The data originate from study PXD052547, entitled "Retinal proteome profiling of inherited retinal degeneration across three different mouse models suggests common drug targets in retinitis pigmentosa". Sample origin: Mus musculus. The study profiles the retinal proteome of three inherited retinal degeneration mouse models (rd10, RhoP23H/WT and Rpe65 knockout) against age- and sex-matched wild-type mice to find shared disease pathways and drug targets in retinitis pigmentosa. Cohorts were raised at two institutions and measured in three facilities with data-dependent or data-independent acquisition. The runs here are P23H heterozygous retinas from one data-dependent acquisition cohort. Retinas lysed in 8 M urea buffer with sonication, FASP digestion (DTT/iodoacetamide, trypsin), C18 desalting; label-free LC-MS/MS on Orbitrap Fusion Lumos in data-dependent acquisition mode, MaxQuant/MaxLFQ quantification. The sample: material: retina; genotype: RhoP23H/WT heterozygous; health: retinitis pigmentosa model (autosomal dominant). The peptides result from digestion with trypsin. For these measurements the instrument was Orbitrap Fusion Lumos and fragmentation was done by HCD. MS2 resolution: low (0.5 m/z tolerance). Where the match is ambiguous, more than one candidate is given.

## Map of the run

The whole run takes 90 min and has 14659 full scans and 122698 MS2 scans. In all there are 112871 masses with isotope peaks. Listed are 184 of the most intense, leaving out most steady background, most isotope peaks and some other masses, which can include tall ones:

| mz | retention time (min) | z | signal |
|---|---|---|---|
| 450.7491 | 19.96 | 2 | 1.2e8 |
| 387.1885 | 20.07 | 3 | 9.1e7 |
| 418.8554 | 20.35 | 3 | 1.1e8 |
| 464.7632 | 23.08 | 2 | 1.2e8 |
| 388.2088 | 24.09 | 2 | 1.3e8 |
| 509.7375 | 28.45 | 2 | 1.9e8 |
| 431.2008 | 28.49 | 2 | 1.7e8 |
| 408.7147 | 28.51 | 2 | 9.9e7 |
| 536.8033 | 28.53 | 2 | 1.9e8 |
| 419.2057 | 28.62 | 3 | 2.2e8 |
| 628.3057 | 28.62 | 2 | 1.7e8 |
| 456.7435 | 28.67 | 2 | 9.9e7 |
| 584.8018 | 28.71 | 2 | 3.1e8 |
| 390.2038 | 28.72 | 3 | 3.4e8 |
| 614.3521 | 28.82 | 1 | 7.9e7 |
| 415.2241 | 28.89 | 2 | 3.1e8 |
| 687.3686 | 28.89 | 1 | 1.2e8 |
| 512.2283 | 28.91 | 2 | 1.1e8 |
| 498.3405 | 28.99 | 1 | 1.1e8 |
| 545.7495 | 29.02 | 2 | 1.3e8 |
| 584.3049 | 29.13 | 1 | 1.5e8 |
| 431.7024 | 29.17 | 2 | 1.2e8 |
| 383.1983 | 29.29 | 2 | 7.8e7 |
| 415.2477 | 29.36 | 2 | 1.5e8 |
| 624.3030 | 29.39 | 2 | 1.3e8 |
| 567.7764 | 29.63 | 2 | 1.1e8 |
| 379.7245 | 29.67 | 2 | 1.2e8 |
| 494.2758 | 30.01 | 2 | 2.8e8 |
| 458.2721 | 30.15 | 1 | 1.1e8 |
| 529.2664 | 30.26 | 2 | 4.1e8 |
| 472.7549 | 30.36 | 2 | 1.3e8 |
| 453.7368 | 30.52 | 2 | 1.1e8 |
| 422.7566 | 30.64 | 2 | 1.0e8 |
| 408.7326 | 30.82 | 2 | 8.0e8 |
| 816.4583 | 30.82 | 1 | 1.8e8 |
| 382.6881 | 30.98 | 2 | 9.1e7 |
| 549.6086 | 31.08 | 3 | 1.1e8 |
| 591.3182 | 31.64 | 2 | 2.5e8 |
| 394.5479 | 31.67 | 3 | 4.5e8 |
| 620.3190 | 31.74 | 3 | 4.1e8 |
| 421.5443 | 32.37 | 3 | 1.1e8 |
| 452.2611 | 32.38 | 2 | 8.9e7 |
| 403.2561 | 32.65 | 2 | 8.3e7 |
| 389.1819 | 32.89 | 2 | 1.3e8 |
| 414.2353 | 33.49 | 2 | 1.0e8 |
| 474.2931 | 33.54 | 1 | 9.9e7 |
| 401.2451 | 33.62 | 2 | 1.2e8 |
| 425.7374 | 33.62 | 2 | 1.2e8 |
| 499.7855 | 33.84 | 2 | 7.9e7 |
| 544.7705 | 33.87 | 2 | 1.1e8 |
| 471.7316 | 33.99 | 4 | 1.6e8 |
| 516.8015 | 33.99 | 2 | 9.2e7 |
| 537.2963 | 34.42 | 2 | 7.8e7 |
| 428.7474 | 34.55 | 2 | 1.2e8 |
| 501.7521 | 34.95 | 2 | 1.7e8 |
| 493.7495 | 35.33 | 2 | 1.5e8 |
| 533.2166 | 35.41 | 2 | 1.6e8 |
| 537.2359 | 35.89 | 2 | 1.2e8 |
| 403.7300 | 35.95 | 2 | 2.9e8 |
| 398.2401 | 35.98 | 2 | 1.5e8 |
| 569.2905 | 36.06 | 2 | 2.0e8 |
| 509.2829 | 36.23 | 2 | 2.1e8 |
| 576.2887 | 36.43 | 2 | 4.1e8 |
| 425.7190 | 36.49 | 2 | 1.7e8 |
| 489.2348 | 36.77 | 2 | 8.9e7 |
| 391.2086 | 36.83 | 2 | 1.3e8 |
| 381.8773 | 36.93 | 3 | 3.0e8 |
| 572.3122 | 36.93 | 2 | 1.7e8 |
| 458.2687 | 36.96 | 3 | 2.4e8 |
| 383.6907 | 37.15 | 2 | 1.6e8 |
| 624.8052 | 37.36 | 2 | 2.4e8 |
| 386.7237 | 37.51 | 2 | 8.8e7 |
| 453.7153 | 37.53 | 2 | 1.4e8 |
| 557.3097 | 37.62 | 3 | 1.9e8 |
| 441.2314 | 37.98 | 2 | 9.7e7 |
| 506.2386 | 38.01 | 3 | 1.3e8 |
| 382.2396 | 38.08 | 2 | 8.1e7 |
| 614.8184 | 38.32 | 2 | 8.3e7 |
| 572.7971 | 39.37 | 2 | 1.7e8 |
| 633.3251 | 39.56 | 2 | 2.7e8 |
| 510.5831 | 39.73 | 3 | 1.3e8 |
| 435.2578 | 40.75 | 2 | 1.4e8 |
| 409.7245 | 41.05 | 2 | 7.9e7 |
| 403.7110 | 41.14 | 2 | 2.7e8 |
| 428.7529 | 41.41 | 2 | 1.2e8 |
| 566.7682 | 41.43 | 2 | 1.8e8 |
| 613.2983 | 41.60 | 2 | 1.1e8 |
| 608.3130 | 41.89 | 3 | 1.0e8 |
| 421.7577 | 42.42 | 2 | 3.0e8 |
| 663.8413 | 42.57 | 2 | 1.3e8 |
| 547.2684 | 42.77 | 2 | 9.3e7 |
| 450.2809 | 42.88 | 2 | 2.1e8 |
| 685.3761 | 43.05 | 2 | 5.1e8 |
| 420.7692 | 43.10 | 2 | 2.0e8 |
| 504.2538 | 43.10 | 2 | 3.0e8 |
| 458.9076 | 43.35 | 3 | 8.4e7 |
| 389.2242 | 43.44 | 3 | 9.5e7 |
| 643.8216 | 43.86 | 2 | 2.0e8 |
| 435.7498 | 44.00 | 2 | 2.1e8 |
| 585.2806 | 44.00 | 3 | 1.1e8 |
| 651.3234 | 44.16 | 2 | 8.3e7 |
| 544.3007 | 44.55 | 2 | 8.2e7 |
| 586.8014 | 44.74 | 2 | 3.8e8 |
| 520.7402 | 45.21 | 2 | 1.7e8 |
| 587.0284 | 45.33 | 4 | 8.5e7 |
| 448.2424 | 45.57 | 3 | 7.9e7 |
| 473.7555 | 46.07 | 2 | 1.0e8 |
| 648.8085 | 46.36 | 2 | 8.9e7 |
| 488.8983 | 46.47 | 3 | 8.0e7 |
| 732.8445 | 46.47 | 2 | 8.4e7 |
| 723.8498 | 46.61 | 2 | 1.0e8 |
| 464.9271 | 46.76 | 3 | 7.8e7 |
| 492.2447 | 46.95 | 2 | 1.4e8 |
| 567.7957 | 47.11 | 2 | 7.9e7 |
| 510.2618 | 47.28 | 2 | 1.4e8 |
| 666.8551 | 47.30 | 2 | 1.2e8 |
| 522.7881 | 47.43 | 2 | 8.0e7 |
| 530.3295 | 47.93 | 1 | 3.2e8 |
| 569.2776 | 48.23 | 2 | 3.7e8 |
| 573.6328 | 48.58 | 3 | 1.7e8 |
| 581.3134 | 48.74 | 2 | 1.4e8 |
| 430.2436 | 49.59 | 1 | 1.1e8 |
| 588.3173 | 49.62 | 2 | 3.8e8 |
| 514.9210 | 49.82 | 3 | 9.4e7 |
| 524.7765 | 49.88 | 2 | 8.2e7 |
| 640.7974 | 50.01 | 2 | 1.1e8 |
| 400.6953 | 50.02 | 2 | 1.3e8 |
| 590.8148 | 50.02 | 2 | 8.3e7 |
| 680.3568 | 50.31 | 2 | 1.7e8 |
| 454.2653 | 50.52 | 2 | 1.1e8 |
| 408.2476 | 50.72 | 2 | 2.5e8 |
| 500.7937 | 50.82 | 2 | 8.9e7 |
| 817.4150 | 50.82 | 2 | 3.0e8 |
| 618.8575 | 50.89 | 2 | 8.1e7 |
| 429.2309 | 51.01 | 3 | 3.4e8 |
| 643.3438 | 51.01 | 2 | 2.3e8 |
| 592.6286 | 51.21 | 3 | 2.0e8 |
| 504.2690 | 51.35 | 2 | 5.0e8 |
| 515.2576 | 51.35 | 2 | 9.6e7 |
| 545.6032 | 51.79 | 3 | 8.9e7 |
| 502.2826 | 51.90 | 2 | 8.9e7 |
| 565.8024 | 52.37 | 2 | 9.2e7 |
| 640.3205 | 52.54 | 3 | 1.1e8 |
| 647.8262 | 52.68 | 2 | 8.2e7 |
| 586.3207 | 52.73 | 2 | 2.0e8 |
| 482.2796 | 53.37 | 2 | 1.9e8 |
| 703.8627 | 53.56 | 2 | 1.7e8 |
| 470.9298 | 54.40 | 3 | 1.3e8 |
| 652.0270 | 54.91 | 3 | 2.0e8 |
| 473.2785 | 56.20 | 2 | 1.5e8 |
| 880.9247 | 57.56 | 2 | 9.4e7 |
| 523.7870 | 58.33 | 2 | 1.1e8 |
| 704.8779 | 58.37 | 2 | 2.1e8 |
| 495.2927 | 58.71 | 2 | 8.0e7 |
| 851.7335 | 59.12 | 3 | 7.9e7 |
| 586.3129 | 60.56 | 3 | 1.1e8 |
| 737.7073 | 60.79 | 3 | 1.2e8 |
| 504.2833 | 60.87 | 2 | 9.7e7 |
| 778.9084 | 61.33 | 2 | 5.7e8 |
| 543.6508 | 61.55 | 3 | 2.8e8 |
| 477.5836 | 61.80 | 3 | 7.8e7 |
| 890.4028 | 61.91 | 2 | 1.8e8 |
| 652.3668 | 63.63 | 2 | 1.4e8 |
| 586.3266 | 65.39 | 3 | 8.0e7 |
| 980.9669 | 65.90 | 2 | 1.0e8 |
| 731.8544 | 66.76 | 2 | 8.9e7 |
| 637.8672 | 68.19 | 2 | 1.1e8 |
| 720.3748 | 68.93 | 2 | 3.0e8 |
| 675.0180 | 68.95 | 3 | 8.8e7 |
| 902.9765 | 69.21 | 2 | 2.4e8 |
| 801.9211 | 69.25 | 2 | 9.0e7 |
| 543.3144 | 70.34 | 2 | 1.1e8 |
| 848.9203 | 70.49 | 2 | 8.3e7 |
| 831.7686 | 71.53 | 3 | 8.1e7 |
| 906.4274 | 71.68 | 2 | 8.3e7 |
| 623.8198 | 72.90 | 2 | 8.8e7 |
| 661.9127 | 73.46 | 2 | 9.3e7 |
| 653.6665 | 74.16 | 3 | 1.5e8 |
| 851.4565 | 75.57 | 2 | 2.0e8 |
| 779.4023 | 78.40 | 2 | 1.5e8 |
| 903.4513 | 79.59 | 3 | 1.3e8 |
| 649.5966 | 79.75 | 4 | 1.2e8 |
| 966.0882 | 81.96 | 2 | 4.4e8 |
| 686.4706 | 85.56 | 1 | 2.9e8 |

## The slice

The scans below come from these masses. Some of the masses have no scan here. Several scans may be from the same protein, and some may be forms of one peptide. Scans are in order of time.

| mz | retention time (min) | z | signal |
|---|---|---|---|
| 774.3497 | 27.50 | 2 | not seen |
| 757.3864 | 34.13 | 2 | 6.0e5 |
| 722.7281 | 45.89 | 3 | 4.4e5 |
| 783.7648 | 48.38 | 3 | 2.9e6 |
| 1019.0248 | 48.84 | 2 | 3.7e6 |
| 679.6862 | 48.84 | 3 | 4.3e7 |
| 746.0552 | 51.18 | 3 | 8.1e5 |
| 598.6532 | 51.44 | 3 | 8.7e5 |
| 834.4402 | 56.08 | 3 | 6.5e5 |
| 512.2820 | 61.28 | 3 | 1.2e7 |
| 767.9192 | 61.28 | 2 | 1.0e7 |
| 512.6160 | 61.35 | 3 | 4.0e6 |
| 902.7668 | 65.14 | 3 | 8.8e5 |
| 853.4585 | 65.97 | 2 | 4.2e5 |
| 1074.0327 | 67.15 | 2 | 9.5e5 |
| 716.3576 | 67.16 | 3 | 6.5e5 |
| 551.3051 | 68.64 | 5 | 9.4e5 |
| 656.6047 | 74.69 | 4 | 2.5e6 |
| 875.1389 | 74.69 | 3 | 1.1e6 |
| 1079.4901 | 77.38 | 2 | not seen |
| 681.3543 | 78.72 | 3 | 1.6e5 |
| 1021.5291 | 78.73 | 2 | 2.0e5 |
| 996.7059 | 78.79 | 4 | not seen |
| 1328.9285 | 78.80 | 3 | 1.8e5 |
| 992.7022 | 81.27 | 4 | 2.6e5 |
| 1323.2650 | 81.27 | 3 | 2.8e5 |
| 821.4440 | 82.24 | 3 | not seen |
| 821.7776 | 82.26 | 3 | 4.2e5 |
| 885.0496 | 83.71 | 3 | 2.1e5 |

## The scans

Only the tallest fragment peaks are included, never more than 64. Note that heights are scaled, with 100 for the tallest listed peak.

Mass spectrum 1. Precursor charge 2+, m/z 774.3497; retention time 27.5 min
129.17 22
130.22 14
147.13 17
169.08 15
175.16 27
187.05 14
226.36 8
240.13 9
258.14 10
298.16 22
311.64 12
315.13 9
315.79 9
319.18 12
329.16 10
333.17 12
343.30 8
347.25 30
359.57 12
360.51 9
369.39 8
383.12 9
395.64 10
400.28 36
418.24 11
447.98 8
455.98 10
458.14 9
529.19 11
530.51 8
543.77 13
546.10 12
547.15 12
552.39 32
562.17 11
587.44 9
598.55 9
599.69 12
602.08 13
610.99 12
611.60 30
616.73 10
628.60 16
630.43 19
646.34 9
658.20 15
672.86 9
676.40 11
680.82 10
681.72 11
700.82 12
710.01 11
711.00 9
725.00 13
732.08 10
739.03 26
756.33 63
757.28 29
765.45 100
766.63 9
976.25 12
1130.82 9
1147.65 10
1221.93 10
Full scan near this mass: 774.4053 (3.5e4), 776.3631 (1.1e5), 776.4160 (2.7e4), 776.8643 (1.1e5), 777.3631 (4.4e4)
Proposed peptide: EGEEGAGNKEEAAEK
Confidence in the match: 0.99
Alternatives: none found
Fragment matches:
ion	m/z
y(1)	147.13
y(3)	347.25
y(4)	418.24
y(6)	676.40
y(11)^2+	552.39
y(14)^2+	710.01
b(2)	187.05
b(7)	630.43
y(1)-18	129.17
y(2)-18	258.14
y(3)-18	329.16
y(4)-18	400.28
y(5)-18	529.19
b(2)-18	169.08
b(3)-18	298.16
parent-18^2+	765.45

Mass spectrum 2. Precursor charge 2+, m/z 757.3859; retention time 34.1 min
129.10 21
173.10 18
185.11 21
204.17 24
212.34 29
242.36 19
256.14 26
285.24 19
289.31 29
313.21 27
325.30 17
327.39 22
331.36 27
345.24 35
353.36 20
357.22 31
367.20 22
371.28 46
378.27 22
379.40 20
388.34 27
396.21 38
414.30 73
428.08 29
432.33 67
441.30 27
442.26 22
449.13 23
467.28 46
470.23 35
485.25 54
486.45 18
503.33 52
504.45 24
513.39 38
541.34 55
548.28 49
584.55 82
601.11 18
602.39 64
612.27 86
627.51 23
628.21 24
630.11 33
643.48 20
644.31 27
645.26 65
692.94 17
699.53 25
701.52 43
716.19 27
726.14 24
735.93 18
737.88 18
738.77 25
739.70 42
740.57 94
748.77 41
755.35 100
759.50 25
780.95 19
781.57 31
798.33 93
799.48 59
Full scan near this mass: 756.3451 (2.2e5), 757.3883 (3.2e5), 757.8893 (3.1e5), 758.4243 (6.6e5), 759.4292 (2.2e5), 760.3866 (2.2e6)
Proposed peptide: ASATTAVNPGPDGK[Carbamyl]GK
Confidence in the match: 0.90
Alternatives: none found
Fragment matches:
ion	m/z
y(2)	204.17
y(4)	432.33
y(6)	644.31
y(7)	701.52
y(8)	798.33
b(4)	331.36
b(6)	503.33
b(7)	602.39
y(1)-18	129.10
b(4)-18	313.21
b(5)-18 or y(4)-18	414.30
parent-18^2+	748.77
y(8) M+1	799.48

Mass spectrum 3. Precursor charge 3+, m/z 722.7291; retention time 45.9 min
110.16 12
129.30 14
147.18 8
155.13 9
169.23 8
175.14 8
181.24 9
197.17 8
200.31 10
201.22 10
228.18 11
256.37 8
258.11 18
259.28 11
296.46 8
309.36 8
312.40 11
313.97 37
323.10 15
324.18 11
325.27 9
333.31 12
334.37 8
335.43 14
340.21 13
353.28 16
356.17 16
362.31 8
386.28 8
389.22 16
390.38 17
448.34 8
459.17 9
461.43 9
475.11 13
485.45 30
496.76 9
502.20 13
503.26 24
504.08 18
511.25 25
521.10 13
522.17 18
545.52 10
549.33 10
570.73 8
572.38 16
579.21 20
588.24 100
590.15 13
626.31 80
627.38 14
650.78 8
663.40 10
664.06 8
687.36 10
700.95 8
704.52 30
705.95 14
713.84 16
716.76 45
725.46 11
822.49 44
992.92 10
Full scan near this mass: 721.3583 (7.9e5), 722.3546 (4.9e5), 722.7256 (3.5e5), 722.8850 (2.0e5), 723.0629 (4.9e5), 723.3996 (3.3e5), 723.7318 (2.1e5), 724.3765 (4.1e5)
Proposed peptide: GKGAPSTGPAPAPGPTPVPASVPR
Confidence in the match: 0.80
Alternatives: anything else, probability 0.20
Fragment matches:
ion	m/z
y(1)	175.14
y(6)	626.31
y(7)	725.46
y(8)	822.49
y(12)^2+	588.24
b(11)^2+	461.43
b(12)^2+	496.76
b(13)^2+	545.52
y(3)-18	353.28
b(2)-17	169.23
b(4) or y(6)^2+	313.97
y(5)-18 or y(10)^2+	511.25
parent-18^3+	716.76
y(6) M+1	627.38

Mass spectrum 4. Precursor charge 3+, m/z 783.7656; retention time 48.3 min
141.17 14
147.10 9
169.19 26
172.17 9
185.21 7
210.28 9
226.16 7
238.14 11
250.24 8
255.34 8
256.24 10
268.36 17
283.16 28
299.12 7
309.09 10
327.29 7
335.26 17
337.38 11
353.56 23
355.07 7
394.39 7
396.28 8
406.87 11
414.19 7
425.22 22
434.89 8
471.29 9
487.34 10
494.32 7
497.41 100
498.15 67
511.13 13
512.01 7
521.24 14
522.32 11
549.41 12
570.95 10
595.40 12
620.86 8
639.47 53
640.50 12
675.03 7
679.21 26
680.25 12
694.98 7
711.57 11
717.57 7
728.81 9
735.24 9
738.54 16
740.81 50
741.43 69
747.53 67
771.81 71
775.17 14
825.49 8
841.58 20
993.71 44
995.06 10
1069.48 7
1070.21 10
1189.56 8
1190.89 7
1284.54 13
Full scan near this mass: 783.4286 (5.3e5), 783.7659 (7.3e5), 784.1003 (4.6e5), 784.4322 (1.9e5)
Proposed peptide: GAPSTGPAPAPGPTPVPASVPRPAAK at M+1
Confidence in the match: 0.25
Alternatives: anything else, probability 0.75
Fragment matches:
ion	m/z
y(1)	147.10
y(7)	738.54
y(8)	825.49
y(10)	993.71
y(10)^2+	497.41
y(12)	1189.56
y(12)^2+	595.40
y(16)^2+	771.81
y(18)^3+	570.95
y(24)^3+	740.81
b(3)	226.16
b(5)	414.19
b(6)	471.29
b(5)-18	396.28
y(6) or b(8)	639.47

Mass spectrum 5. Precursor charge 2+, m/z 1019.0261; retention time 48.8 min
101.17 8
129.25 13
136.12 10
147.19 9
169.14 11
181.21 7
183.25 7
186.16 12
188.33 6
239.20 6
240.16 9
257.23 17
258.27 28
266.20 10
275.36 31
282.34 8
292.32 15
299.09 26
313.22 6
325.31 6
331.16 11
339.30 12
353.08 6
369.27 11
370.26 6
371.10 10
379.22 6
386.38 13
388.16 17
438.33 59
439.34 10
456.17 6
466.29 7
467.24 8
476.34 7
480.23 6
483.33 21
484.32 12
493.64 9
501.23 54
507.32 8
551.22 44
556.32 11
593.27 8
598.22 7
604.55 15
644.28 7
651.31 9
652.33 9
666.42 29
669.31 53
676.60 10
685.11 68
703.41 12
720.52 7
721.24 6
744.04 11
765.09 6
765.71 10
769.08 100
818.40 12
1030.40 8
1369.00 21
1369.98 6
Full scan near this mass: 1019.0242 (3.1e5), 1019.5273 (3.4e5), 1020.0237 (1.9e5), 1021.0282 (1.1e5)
Proposed peptide: LGQSDPAPLQHQVDIYQK
Confidence in the match: 0.99
Alternatives: none found
Fragment matches:
ion	m/z
y(1)	147.19
y(2)	275.36
y(3)	438.33
y(4)	551.22
y(5)	666.42
y(6)	765.71
y(8)	1030.40
y(11)	1369.00
y(11)^2+	685.11
y(12)^2+	720.52
y(13)^2+	769.08
b(3)	299.09
b(4)	386.38
b(5)	501.23
b(6)	598.22
b(7)	669.31
b(14)^2+	744.04
y(1)-18	129.25
y(2)-18	257.23
y(2)-17	258.27
b(3)-17	282.34
b(4)-17	369.27
b(5)-18	483.33
b(7)-18	651.31
b(7)-17	652.33
imm(Y)	136.12
y(3) M+1	439.34
y(11) M+1	1369.98

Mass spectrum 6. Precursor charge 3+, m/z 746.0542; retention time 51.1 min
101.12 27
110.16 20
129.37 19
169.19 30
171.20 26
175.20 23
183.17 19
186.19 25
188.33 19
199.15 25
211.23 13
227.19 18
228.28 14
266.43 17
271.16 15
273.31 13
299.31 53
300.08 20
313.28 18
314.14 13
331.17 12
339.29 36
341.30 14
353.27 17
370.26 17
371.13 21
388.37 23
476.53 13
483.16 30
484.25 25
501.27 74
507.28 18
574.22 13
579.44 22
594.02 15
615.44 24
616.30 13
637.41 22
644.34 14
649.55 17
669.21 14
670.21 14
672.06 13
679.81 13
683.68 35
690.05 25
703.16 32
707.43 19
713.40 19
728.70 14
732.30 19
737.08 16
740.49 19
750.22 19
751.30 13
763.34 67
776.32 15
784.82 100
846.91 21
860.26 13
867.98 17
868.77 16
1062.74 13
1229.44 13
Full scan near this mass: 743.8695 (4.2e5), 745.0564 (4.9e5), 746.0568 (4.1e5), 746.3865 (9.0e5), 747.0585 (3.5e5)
Against scan 5, the neutral mass is about 199.10 Da heavier. Shared peaks include that scan's b(3) and b(5). Moved by the same mass, divided by the ion's charge: that scan's y(3) to 637.41 (y(4) here), y(11)^2+ to 784.82 (y(12)^2+ here).
Proposed peptide: LGQSDPAPLQHQVDIYQK[Carbamyl]R
Confidence in the match: 0.50
Alternatives: anything else, probability 0.50
Fragment matches:
ion	m/z
y(1)	175.20
y(4)	637.41
y(9)^2+	615.44
y(12)^2+	784.82
b(2)	171.20
b(3)	299.31
b(5)	501.27
a(3)	271.16
imm(H)	110.16

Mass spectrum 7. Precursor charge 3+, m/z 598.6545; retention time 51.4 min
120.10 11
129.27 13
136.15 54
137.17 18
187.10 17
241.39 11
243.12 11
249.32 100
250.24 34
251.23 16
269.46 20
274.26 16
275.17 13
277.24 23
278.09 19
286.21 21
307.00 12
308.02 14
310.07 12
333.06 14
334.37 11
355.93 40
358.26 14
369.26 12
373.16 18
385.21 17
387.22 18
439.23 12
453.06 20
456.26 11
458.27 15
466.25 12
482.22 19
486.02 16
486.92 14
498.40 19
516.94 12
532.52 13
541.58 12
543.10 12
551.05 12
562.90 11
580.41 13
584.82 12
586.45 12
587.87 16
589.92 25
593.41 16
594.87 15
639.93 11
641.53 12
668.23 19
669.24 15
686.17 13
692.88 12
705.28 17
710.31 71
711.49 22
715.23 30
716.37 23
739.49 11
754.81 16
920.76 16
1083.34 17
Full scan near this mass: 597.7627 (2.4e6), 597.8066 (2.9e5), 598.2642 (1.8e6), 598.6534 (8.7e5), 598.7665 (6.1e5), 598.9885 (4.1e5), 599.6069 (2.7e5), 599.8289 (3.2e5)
Proposed peptide: GGK[Carbamyl]VLQEDTLPDLHTK
Confidence in the match: 0.90
Alternatives: none found
Fragment matches:
ion	m/z
y(6)	710.31
y(6)^2+	355.93
y(10)^2+	584.82
y(13)^2+	754.81
b(3)	286.21
b(10)^2+	543.10
y(3) or b(4)	385.21
y(4) or b(5)	498.40
b(12)-18^2+ or y(11)-18^2+	639.93
y(12)^2+ or b(13)^2+	705.28
y(6) M+1	711.49

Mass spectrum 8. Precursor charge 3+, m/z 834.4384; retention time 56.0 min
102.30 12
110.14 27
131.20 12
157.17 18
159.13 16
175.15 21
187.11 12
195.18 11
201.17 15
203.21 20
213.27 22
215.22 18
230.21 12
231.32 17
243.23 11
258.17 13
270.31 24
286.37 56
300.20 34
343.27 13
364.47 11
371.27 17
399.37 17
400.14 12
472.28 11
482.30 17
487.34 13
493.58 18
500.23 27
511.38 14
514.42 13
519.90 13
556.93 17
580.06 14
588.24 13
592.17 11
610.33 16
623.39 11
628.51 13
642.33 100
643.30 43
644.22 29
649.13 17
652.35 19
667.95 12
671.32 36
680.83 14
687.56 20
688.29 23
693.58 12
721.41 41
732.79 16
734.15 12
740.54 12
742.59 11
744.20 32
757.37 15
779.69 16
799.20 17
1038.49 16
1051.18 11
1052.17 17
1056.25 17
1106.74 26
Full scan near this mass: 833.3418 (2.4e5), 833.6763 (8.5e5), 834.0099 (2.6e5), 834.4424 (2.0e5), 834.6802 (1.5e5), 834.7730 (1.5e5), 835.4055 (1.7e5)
Proposed peptide: VGELTQEANALAAGHPAQAPAINTR at M+1
Confidence in the match: 0.75
Alternatives: VGELTQEAN[Deamidated]ALAAGHPAQAPAINTR, probability 0.10
A deamidated peptide is hard to tell from a heavier isotope of the unmodified one.
Fragment matches under the best match:
ion	m/z
y(1)	175.15
y(6)	671.32
y(7)	742.59
y(10)	1038.49
y(10)^2+	519.90
y(13)^2+	652.35
y(14)^2+	688.29
y(15)^2+	744.20
y(20)^3+	667.95
b(2)	157.17
b(3)	286.37
b(4)	399.37
b(5)	500.23
b(6)	628.51
b(7)	757.37
b(22)^2+	1056.25
b(5)-18	482.30
b(6)-18	610.33
a(3) or y(2)-18	258.17
imm(H)	110.14

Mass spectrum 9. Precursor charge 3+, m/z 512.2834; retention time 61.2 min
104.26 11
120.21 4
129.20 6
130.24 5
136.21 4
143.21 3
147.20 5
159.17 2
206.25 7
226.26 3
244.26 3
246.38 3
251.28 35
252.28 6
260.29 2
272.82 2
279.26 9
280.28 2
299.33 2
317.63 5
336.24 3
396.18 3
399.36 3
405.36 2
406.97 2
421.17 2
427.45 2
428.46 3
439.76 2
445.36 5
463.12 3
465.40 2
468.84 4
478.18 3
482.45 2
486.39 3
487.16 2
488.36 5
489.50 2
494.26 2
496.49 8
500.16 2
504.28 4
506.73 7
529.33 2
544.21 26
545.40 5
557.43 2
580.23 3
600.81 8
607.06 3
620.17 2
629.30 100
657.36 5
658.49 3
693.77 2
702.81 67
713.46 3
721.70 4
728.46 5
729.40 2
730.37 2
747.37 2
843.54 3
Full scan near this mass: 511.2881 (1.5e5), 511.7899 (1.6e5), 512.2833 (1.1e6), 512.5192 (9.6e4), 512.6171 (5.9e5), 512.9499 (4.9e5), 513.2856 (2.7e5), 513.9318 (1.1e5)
Proposed peptide: MFGIDKDAIVQAVK
Confidence in the match: 0.99
Alternatives: none found
Fragment matches:
ion	m/z
y(1)	147.20
y(2)	246.38
y(4)	445.36
y(6)	657.36
y(7)	728.46
y(8)	843.54
y(9)^2+	486.39
y(12)^2+	629.30
y(13)^2+	702.81
b(2)	279.26
b(3)	336.24
a(2)	251.28
y(10)^2+ or y(5)	544.21
imm(M)	104.26
imm(F)	120.21
y(7) M+1	729.40

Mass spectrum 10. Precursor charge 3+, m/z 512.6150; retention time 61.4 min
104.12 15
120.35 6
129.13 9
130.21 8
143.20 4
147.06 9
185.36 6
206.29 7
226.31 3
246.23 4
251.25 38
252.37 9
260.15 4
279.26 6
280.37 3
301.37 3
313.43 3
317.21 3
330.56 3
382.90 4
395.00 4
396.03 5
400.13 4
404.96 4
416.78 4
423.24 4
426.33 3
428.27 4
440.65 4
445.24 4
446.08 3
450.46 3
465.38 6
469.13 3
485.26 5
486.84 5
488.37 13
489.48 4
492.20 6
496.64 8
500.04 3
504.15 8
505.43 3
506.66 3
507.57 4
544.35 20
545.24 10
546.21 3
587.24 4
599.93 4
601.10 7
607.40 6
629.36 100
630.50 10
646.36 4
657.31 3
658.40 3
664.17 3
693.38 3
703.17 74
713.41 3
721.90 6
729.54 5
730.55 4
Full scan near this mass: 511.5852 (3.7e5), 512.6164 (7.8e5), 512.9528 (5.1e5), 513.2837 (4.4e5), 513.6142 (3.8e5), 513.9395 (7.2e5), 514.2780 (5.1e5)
Relative to scan 9, the neutral mass is about 0.99 Da heavier. The peaks in common include scan 9's y(1), y(2), y(12)^2+ and y(13)^2+.
Proposed peptide: MFGIDKDAIVQ[Deamidated]AVK
Confidence in the match: 0.70
Alternatives: anything else, probability 0.30
Fragment matches:
ion	m/z
y(1)	147.06
y(2)	246.23
y(3)	317.21
y(7)	729.54
y(10)^2+	544.35
y(12)^2+	629.36
y(13)^2+	703.17
y(1)-18	129.13
a(2)	251.25
imm(M)	104.12

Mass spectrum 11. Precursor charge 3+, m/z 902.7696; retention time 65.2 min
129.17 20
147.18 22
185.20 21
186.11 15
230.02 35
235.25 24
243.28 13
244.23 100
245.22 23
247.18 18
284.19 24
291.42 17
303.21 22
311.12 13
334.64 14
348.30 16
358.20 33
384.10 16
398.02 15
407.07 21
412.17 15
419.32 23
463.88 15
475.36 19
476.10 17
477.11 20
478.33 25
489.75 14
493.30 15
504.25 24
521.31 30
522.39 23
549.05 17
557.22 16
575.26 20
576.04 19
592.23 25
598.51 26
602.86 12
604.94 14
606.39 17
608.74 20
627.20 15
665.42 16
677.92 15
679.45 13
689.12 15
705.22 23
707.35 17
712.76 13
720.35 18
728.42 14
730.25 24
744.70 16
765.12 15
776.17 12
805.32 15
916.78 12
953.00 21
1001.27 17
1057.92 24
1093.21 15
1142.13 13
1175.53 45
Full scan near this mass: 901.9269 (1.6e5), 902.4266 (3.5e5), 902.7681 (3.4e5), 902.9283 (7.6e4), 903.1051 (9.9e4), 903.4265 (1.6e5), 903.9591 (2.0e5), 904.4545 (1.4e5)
Proposed peptide: DGGQYALVAAC[Carbamidomethyl]AAGGQGHAMIVEAYPK at M+1
Confidence in the match: 0.75
Alternatives: DGGQYALVAAC[Carbamidomethyl]AAGGQ[Deamidated]GHAMIVEAYPK, probability 0.05; anything else, probability 0.20
A deamidated peptide is hard to tell from a heavier isotope of the unmodified one.
Fragment matches under the best match:
ion	m/z
y(1)	147.18
y(2)	244.23
y(4)	478.33
y(15)^2+	765.12
y(20)^2+	1001.27
y(21)^2+	1057.92
y(22)^2+	1093.21
b(3)	230.02
b(4)	358.20
b(5)	521.31
b(6)	592.23
y(1)-18	129.17
b(5)-17	504.25
b(6)-17	575.26
a(5)	493.30

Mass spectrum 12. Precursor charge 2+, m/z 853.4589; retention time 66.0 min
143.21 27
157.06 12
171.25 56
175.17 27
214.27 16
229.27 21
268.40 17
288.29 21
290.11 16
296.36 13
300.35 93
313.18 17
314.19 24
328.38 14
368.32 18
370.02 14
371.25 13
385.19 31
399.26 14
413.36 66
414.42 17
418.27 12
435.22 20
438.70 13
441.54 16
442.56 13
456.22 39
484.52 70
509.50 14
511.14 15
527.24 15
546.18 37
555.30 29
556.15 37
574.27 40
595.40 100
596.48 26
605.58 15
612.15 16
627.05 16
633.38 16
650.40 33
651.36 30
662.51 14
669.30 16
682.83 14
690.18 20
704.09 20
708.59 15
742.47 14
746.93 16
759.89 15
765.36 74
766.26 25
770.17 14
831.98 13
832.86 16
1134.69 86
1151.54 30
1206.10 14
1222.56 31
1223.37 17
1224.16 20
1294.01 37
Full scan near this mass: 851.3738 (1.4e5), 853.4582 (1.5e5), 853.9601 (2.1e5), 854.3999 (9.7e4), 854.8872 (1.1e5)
Proposed peptide: AVELAANTK[Carbamyl]GIC[Carbamidomethyl]FIR
Confidence in the match: 0.90
Alternatives: none found
Fragment matches:
ion	m/z
y(1)	175.17
y(2)	288.29
y(3)	435.22
y(4)	595.40
y(5)	708.59
y(6)	765.36
y(9)	1151.54
y(10)	1222.56
y(10)^2+	612.15
y(11)	1294.01
y(12)^2+	704.09
b(2)	171.25
b(3)	300.35
b(4)	413.36
b(5)	484.52
b(6)	555.30
b(7)	669.30
y(1)-18	157.06
y(3)-17	418.27
a(2)	143.21
b(4) M+1	414.42
y(4) M+1	596.48
y(6) M+1	766.26
y(10) M+1	1223.37

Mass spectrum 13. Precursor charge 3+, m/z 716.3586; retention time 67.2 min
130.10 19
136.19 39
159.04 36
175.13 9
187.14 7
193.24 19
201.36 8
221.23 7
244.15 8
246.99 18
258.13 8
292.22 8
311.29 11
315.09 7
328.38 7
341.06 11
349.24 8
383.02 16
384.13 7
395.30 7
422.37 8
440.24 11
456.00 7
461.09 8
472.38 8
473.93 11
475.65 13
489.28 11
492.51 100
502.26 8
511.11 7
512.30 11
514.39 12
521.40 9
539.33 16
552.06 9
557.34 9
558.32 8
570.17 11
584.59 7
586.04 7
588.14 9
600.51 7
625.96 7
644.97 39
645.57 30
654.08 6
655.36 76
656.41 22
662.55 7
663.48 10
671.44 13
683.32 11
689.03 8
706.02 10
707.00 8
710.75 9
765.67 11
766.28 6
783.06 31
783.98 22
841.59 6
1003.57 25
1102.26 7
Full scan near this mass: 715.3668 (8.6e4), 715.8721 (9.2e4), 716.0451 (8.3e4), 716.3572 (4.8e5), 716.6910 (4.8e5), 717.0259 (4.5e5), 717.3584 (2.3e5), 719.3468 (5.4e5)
Proposed peptide: VGSITVSGGTWVGYQYPGYR
Confidence in the match: 0.99
Alternatives: none found
Fragment matches:
ion	m/z
y(1)	175.13
y(3)	395.30
y(4)	492.51
y(4)^2+	246.99
y(5)	655.36
y(5)^2+	328.38
y(7)^2+	473.93
y(8)	1003.57
y(8)^2+	502.26
y(9)^2+	552.06
y(10)^2+	644.97
b(3)	244.15
b(6)	557.34
b(5)-18	440.24
b(6)-18	539.33
b(10)-18	841.59
b(11)-18^2+	514.39
b(14)^2+ or b(8)-18	683.32
parent-18^3+	710.75
imm(Y)	136.19
imm(W)	159.04
y(5) M+1	656.41

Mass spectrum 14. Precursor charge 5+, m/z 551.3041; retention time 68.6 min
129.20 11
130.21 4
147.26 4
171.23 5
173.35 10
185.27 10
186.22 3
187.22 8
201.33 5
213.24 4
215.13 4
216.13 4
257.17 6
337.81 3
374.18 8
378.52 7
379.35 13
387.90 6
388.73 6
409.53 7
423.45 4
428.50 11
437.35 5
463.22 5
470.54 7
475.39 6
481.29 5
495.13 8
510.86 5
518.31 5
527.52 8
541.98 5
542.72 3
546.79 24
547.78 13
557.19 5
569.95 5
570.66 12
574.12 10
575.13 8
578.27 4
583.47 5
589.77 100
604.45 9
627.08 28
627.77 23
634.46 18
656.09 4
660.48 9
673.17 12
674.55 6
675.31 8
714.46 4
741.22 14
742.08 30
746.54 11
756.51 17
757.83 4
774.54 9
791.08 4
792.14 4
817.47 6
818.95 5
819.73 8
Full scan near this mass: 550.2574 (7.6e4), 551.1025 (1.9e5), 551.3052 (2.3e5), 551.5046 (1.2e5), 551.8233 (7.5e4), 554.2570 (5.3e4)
Proposed peptide: SKDDQVTVIGAGVTLHEALAAAESLKK at M+1
Confidence in the match: 0.90
Alternatives: none found
Fragment matches:
ion	m/z
y(1)	147.26
y(4)	475.39
y(5)	604.45
y(7)	746.54
y(8)	817.47
y(12)^2+	634.46
y(15)^2+	791.08
y(16)^2+	819.73
y(16)^3+	546.79
y(17)^3+	570.66
y(18)^3+	589.77
y(20)^3+	660.48
b(5)	574.12
b(7)	774.54
y(1)-18	129.20
b(7)-18	756.51
b(13)-18^2+ or y(19)^3+	627.08

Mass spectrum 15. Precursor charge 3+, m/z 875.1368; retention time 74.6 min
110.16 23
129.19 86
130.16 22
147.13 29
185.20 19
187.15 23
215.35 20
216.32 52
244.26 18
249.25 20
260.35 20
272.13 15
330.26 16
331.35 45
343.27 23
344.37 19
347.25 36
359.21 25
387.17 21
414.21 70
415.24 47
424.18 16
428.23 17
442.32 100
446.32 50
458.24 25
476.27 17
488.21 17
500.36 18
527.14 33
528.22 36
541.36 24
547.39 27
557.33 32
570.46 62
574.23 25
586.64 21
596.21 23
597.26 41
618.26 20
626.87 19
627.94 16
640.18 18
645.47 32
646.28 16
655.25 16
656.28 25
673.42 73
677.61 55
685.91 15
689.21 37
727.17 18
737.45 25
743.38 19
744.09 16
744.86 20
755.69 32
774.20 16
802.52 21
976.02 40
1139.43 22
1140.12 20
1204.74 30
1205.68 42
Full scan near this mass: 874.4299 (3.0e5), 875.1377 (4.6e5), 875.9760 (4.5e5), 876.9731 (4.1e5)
Proposed peptide: SKDDQVTVIGAGVTLHEALAAAESLK
Confidence in the match: 0.99
Alternatives: none found
Fragment matches:
ion	m/z
y(1)	147.13
y(2)	260.35
y(3)	347.25
y(4)	476.27
y(5)	547.39
y(6)	618.26
y(7)	689.21
y(8)	802.52
y(11)^2+	570.46
y(13)^2+	677.61
y(15)^2+	755.69
y(20)^2+	976.02
y(24)^2+	1204.74
b(2)	216.32
b(3)	331.35
b(4)	446.32
b(5)	574.23
b(6)	673.42
b(12)^2+	586.64
b(15)^2+	743.38
b(23)^2+	1139.43
y(1)-18	129.19
y(3)-17	330.26
b(4)-18	428.23
b(6)-17	656.28
b(13)-18^2+ or y(12)^2+	626.87
y(14)^2+ or y(22)^3+	727.17
imm(H)	110.16

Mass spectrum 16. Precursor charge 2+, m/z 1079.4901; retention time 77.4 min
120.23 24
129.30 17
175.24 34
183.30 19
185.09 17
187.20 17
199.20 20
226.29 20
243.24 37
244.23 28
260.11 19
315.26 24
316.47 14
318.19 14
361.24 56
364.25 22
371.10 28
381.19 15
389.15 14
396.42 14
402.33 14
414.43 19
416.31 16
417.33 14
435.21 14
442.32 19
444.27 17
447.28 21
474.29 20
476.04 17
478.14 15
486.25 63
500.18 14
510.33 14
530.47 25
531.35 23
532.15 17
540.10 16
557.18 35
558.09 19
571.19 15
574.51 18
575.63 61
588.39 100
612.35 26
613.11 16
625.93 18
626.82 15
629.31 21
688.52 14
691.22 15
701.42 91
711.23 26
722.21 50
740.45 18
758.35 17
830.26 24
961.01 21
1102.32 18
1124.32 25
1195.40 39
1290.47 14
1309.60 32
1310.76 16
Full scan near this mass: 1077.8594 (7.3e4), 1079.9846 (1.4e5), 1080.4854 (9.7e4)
Proposed peptide: no confident match

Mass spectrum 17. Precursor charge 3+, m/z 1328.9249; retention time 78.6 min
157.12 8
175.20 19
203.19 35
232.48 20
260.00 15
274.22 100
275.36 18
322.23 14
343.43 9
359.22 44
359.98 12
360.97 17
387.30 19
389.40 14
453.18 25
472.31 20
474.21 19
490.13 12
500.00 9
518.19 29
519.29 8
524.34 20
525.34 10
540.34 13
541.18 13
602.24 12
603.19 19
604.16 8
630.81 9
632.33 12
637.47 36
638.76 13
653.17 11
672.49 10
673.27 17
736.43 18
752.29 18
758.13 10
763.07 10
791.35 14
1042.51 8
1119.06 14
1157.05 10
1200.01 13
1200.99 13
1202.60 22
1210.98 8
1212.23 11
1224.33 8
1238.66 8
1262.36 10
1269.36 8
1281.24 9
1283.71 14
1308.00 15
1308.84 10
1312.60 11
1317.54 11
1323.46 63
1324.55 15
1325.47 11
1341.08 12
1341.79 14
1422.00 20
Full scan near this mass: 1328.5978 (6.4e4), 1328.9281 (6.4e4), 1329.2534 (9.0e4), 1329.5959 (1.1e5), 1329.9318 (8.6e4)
Proposed peptide: MAAISESNINLC[Carbamidomethyl]GSHC[Carbamidomethyl]GVSIGEDGPSQ[Deamidated]M[Oxidation]ALEDLAMFR
Confidence in the match: 0.55
Alternatives: MAAISESNIN[Deamidated]LC[Carbamidomethyl]GSHC[Carbamidomethyl]GVSIGEDGPSQM[Oxidation]ALEDLAMFR, probability 0.15; MAAISESN[Deamidated]INLC[Carbamidomethyl]GSHC[Carbamidomethyl]GVSIGEDGPSQM[Oxidation]ALEDLAMFR, probability 0.10; anything else, probability 0.20
Positional isomers that this scan does not fully resolve.
Fragment matches under the best match:
ion	m/z
y(1)	175.20
y(2)	322.23
y(3)	453.18
y(4)	524.34
y(5)	637.47
y(23)^2+	1269.36
y(24)^2+	1312.60
y(25)^2+	1341.08
b(2)	203.19
b(3)	274.22
b(4)	387.30
b(5)	474.21
a(4)	359.22
y(19)^2+ or b(20)-18^2+	1042.51

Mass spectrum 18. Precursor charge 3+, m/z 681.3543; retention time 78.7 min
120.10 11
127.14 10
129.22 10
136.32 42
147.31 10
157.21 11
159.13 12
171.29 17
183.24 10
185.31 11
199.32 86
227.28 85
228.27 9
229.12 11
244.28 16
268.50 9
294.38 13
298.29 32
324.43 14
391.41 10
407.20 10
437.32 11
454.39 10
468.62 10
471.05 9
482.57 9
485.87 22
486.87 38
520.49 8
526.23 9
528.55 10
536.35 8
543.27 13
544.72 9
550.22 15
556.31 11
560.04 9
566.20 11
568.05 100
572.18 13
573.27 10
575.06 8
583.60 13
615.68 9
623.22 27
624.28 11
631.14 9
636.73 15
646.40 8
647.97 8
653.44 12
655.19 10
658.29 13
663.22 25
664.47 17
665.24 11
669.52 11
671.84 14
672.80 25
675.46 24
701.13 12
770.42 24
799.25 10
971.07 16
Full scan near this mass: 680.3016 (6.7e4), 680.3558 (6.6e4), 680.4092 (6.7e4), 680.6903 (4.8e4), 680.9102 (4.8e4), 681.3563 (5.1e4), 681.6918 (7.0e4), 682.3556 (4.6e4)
Proposed peptide: IIALDGDTK[Carbamyl]NSTFSELFK
Confidence in the match: 0.90
Alternatives: none found
Fragment matches:
ion	m/z
y(1)	147.31
y(2)	294.38
y(3)	407.20
y(4)	536.35
y(5)	623.22
y(6)	770.42
b(2)	227.28
b(3)	298.29
b(6)	583.60
b(9)^2+	485.87
y(1)-18	129.22
a(2)	199.32
imm(F)	120.10
y(5) M+1	624.28

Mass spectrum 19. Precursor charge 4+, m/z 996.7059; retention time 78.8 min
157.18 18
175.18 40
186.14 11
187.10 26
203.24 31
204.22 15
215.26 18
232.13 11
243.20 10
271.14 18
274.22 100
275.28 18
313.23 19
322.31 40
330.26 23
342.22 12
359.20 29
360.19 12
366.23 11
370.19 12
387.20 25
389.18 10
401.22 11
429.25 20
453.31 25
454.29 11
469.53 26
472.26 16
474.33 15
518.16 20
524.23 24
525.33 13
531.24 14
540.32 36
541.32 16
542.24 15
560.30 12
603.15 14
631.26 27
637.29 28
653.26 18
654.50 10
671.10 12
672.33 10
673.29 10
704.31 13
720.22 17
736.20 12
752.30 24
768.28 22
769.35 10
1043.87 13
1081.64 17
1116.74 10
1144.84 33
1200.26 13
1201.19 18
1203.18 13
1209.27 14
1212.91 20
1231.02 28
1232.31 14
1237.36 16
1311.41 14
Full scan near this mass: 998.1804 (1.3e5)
Proposed peptide: MAAISESNINLC[Carbamidomethyl]GSHC[Carbamidomethyl]GVSIGEDGPSQMALEDLAM[Oxidation]FR
Confidence in the match: 0.55
Alternatives: MAAISESNINLC[Carbamidomethyl]GSHC[Carbamidomethyl]GVSIGEDGPSQM[Oxidation]ALEDLAMFR, probability 0.35
Positional isomers that this scan does not fully resolve.
Fragment matches under the best match:
ion	m/z
y(1)	175.18
y(2)	322.31
y(3)	469.53
y(4)	540.32
y(6)	768.28
y(9)	1081.64
y(10)	1212.91
y(11)^2+	671.10
b(2)	203.24
b(3)	274.22
b(4)	387.20
b(5)	474.33
b(24)^2+	1231.02
y(1)-18	157.18
b(22)^2+ or b(11)	1144.84
y(22)^2+ or y(33)^3+	1200.26
y(4) M+1	541.32
y(6) M+1	769.35

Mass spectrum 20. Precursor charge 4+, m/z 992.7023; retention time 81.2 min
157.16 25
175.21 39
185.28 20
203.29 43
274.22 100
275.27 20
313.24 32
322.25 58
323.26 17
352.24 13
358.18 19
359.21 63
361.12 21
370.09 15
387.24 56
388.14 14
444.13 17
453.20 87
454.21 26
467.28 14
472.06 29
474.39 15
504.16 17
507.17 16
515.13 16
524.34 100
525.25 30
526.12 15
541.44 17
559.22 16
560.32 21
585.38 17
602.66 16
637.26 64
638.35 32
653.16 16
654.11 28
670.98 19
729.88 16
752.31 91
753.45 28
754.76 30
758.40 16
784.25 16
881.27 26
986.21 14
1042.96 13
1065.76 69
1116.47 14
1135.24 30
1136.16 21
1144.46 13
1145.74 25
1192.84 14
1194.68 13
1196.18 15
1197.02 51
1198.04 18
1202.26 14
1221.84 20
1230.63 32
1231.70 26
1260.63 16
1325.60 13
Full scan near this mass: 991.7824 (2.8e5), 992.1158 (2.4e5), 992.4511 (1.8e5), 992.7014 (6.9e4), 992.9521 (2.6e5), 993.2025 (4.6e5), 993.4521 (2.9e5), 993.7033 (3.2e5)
Proposed peptide: MAAISESNINLC[Carbamidomethyl]GSHC[Carbamidomethyl]GVSIGEDGPSQMALEDLAMFR
Confidence in the match: 0.90
Alternatives: none found
Fragment matches:
ion	m/z
y(1)	175.21
y(2)	322.25
y(3)	453.20
y(4)	524.34
y(5)	637.26
y(6)	752.31
y(7)	881.27
y(9)	1065.76
y(23)^2+	1260.63
b(2)	203.29
b(3)	274.22
b(4)	387.24
b(5)	474.39
b(23)^2+	1202.26
b(24)^2+	1230.63
y(1)-18	157.16
b(6)-18	585.38
b(19)-18^2+	986.21
b(24)-18^2+	1221.84
b(11) or b(22)^2+	1144.46
b(4) M+1	388.14
y(3) M+1	454.21
y(4) M+1	525.25
y(5) M+1	638.35
y(6) M+1	753.45

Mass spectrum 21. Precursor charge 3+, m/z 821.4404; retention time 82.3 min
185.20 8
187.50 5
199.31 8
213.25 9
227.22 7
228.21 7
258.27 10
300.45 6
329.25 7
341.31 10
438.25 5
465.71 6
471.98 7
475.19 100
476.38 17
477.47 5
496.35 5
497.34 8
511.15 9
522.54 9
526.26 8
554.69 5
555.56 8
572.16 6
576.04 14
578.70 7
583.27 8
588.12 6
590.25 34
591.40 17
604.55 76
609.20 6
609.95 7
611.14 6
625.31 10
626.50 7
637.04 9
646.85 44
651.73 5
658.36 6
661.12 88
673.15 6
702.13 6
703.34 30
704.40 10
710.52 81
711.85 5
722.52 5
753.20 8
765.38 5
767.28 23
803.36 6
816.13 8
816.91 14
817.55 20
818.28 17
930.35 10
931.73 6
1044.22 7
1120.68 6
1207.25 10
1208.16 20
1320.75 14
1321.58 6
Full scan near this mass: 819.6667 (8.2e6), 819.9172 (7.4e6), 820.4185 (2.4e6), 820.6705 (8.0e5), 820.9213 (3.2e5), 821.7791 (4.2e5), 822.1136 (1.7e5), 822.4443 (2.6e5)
Proposed peptide: FALNHPELVEGLVLINIDPC[Carbamidomethyl]AK
Confidence in the match: 0.99
Alternatives: none found
Fragment matches:
ion	m/z
y(4)	475.19
y(5)	590.25
y(6)	703.34
y(7)	817.55
y(8)	930.35
y(8)^2+	465.71
y(9)^2+	522.54
b(5)	583.27
b(9)^2+	511.15
b(10)^2+	576.04
b(11)^2+	604.55
b(12)	1320.75
b(12)^2+	661.12
b(13)^2+	710.52
b(14)^2+	767.28
y(4) M+1	476.38
y(5) M+1	591.40
y(6) M+1	704.40
b(12) M+1	1321.58

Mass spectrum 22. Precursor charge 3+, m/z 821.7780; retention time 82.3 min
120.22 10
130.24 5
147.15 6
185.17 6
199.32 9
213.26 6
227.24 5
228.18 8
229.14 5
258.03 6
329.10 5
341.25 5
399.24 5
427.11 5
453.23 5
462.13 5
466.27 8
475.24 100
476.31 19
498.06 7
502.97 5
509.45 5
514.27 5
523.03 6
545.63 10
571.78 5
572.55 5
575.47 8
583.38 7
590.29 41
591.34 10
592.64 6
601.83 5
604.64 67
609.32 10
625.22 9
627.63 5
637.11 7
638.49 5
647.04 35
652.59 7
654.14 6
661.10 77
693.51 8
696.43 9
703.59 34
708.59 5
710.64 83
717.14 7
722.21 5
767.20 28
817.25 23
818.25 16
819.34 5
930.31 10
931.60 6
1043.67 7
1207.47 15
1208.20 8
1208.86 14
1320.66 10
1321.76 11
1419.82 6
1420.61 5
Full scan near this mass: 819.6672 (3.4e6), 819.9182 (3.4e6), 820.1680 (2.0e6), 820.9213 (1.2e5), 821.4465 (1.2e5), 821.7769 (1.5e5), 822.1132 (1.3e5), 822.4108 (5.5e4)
Proposed peptide: FALNHPELVEGLVLINIDPC[Carbamidomethyl]AK at M+1
Confidence in the match: 0.85
Alternatives: anything else, probability 0.15
Fragment matches:
ion	m/z
y(1)	147.15
y(4)	475.24
y(5)	590.29
y(6)	703.59
y(7)	817.25
y(8)	930.31
y(9)	1043.67
y(10)^2+	571.78
b(5)	583.38
b(11)	1207.47
b(11)^2+	604.64
b(12)	1320.66
b(12)^2+	661.10
b(13)	1419.82
b(13)^2+	710.64
b(14)^2+	767.20
y(17)-18^2+	931.60
imm(F)	120.22
y(4) M+1	476.31
y(5) M+1	591.34
y(7) M+1	818.25
b(12) M+1	1321.76

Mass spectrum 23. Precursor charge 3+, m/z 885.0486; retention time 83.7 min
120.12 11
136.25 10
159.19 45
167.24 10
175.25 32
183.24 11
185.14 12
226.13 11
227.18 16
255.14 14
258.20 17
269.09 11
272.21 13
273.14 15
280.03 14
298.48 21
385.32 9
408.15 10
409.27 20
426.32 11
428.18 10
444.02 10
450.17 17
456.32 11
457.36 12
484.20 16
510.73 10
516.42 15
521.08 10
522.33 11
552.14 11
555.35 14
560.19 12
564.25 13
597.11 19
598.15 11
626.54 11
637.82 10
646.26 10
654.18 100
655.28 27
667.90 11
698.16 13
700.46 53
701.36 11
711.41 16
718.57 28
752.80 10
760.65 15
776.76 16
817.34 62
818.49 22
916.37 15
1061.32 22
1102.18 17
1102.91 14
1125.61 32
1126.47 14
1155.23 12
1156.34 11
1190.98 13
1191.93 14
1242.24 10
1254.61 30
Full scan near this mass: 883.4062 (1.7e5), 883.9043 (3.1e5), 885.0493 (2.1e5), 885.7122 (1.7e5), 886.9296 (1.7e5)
Proposed peptide: GNTMEIQEDDVPSLWVYGFC[Carbamidomethyl]DR and a sodium ion in place of a proton (+21.982 Da), position not fixed by the fragments
Confidence in the match: 0.90
Alternatives: none found
Fragment matches:
ion	m/z
y(1)	175.25
y(3)	450.17
y(4)	597.11
y(5)	654.18
y(6)	817.34
y(6)^2+	409.27
y(7)	916.37
y(11)^2+	700.46
y(17)^2+	1061.32
y(18)^2+	1125.61
y(19)^2+	1190.98
b(3)	273.14
b(6)	646.26
b(10)	1155.23
b(11)	1254.61
y(2)-18	272.21
b(3)-18	255.14
imm(F)	120.12
imm(Y)	136.25
imm(W)	159.19
y(5) M+1	655.28

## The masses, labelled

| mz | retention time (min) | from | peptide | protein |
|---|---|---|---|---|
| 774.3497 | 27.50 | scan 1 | EGEEGAGNKEEAAEK | Pbdc1 |
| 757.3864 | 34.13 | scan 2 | ASATTAVNPGPDGK[Carbamyl]GK | Crybb1 |
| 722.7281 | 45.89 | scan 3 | GKGAPSTGPAPAPGPTPVPASVPR (uncertain) | Crybb1, if the peptide is right |
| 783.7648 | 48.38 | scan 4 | GAPSTGPAPAPGPTPVPASVPRPAAK at M+1 (only a guess) | Crybb1, if the peptide is right |
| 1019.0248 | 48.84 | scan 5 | LGQSDPAPLQHQVDIYQK | Tkt |
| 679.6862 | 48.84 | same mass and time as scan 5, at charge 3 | LGQSDPAPLQHQVDIYQK | Tkt |
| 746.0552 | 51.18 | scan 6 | LGQSDPAPLQHQVDIYQK[Carbamyl]R (uncertain) | Tkt, if the peptide is right |
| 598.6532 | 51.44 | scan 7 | GGK[Carbamyl]VLQEDTLPDLHTK | Bsg |
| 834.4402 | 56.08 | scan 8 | VGELTQEANALAAGHPAQAPAINTR at M+1 (uncertain) | Sptbn2 |
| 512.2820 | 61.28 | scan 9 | MFGIDKDAIVQAVK | Tkt |
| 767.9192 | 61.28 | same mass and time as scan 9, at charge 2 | MFGIDKDAIVQAVK | Tkt |
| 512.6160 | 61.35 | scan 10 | MFGIDKDAIVQ[Deamidated]AVK (uncertain) | Tkt, if the peptide is right |
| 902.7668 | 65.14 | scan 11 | DGGQYALVAAC[Carbamidomethyl]AAGGQGHAMIVEAYPK at M+1 (uncertain) | Hadhb |
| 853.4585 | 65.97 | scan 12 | AVELAANTK[Carbamyl]GIC[Carbamidomethyl]FIR | Tkt |
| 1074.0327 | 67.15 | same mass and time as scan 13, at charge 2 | VGSITVSGGTWVGYQYPGYR | Crybb1 |
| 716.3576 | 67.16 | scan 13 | VGSITVSGGTWVGYQYPGYR | Crybb1 |
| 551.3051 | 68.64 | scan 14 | SKDDQVTVIGAGVTLHEALAAAESLKK at M+1 | Tkt |
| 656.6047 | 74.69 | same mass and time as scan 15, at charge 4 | SKDDQVTVIGAGVTLHEALAAAESLK | Tkt |
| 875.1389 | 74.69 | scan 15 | SKDDQVTVIGAGVTLHEALAAAESLK | Tkt |
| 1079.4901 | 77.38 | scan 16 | no label | - |
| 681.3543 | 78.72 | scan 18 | IIALDGDTK[Carbamyl]NSTFSELFK | Tkt |
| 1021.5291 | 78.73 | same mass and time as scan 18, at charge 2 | IIALDGDTK[Carbamyl]NSTFSELFK | Tkt |
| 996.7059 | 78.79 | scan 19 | MAAISESNINLC[Carbamidomethyl]GSHC[Carbamidomethyl]GVSIGEDGPSQMALEDLAM[Oxidation]FR (site uncertain) | Tkt |
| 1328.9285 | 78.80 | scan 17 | MAAISESNINLC[Carbamidomethyl]GSHC[Carbamidomethyl]GVSIGEDGPSQ[Deamidated]M[Oxidation]ALEDLAMFR (site uncertain) | Tkt |
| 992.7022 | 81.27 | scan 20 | MAAISESNINLC[Carbamidomethyl]GSHC[Carbamidomethyl]GVSIGEDGPSQMALEDLAMFR | Tkt |
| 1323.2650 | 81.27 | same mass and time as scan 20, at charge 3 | MAAISESNINLC[Carbamidomethyl]GSHC[Carbamidomethyl]GVSIGEDGPSQMALEDLAMFR | Tkt |
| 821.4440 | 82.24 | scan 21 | FALNHPELVEGLVLINIDPC[Carbamidomethyl]AK | Ndrg3 |
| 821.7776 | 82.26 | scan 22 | FALNHPELVEGLVLINIDPC[Carbamidomethyl]AK at M+1 | Ndrg3 |
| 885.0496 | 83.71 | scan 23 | GNTMEIQEDDVPSLWVYGFC[Carbamidomethyl]DR and a sodium ion in place of a proton (+21.982 Da), position not fixed by the fragments | Crybb1 |

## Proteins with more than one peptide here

- Scans 2, 13 and 23: 3 peptides of Beta-crystallin B1 (Crybb1, Q9WVJ5). These scans cover residues 7-22 and 159-200 of its 250 residues. Scans 3 and 4 may belong here too.
- Scans 5, 9, 12, 14, 15, 17, 18, 19 and 20: 7 peptides of Transketolase (Tkt, P40142). These scans cover residues 187-204, 335-352, 402-438, 457-471, 498-524 and 604-617 of its 623 residues. Scans 6 and 10 may belong here too.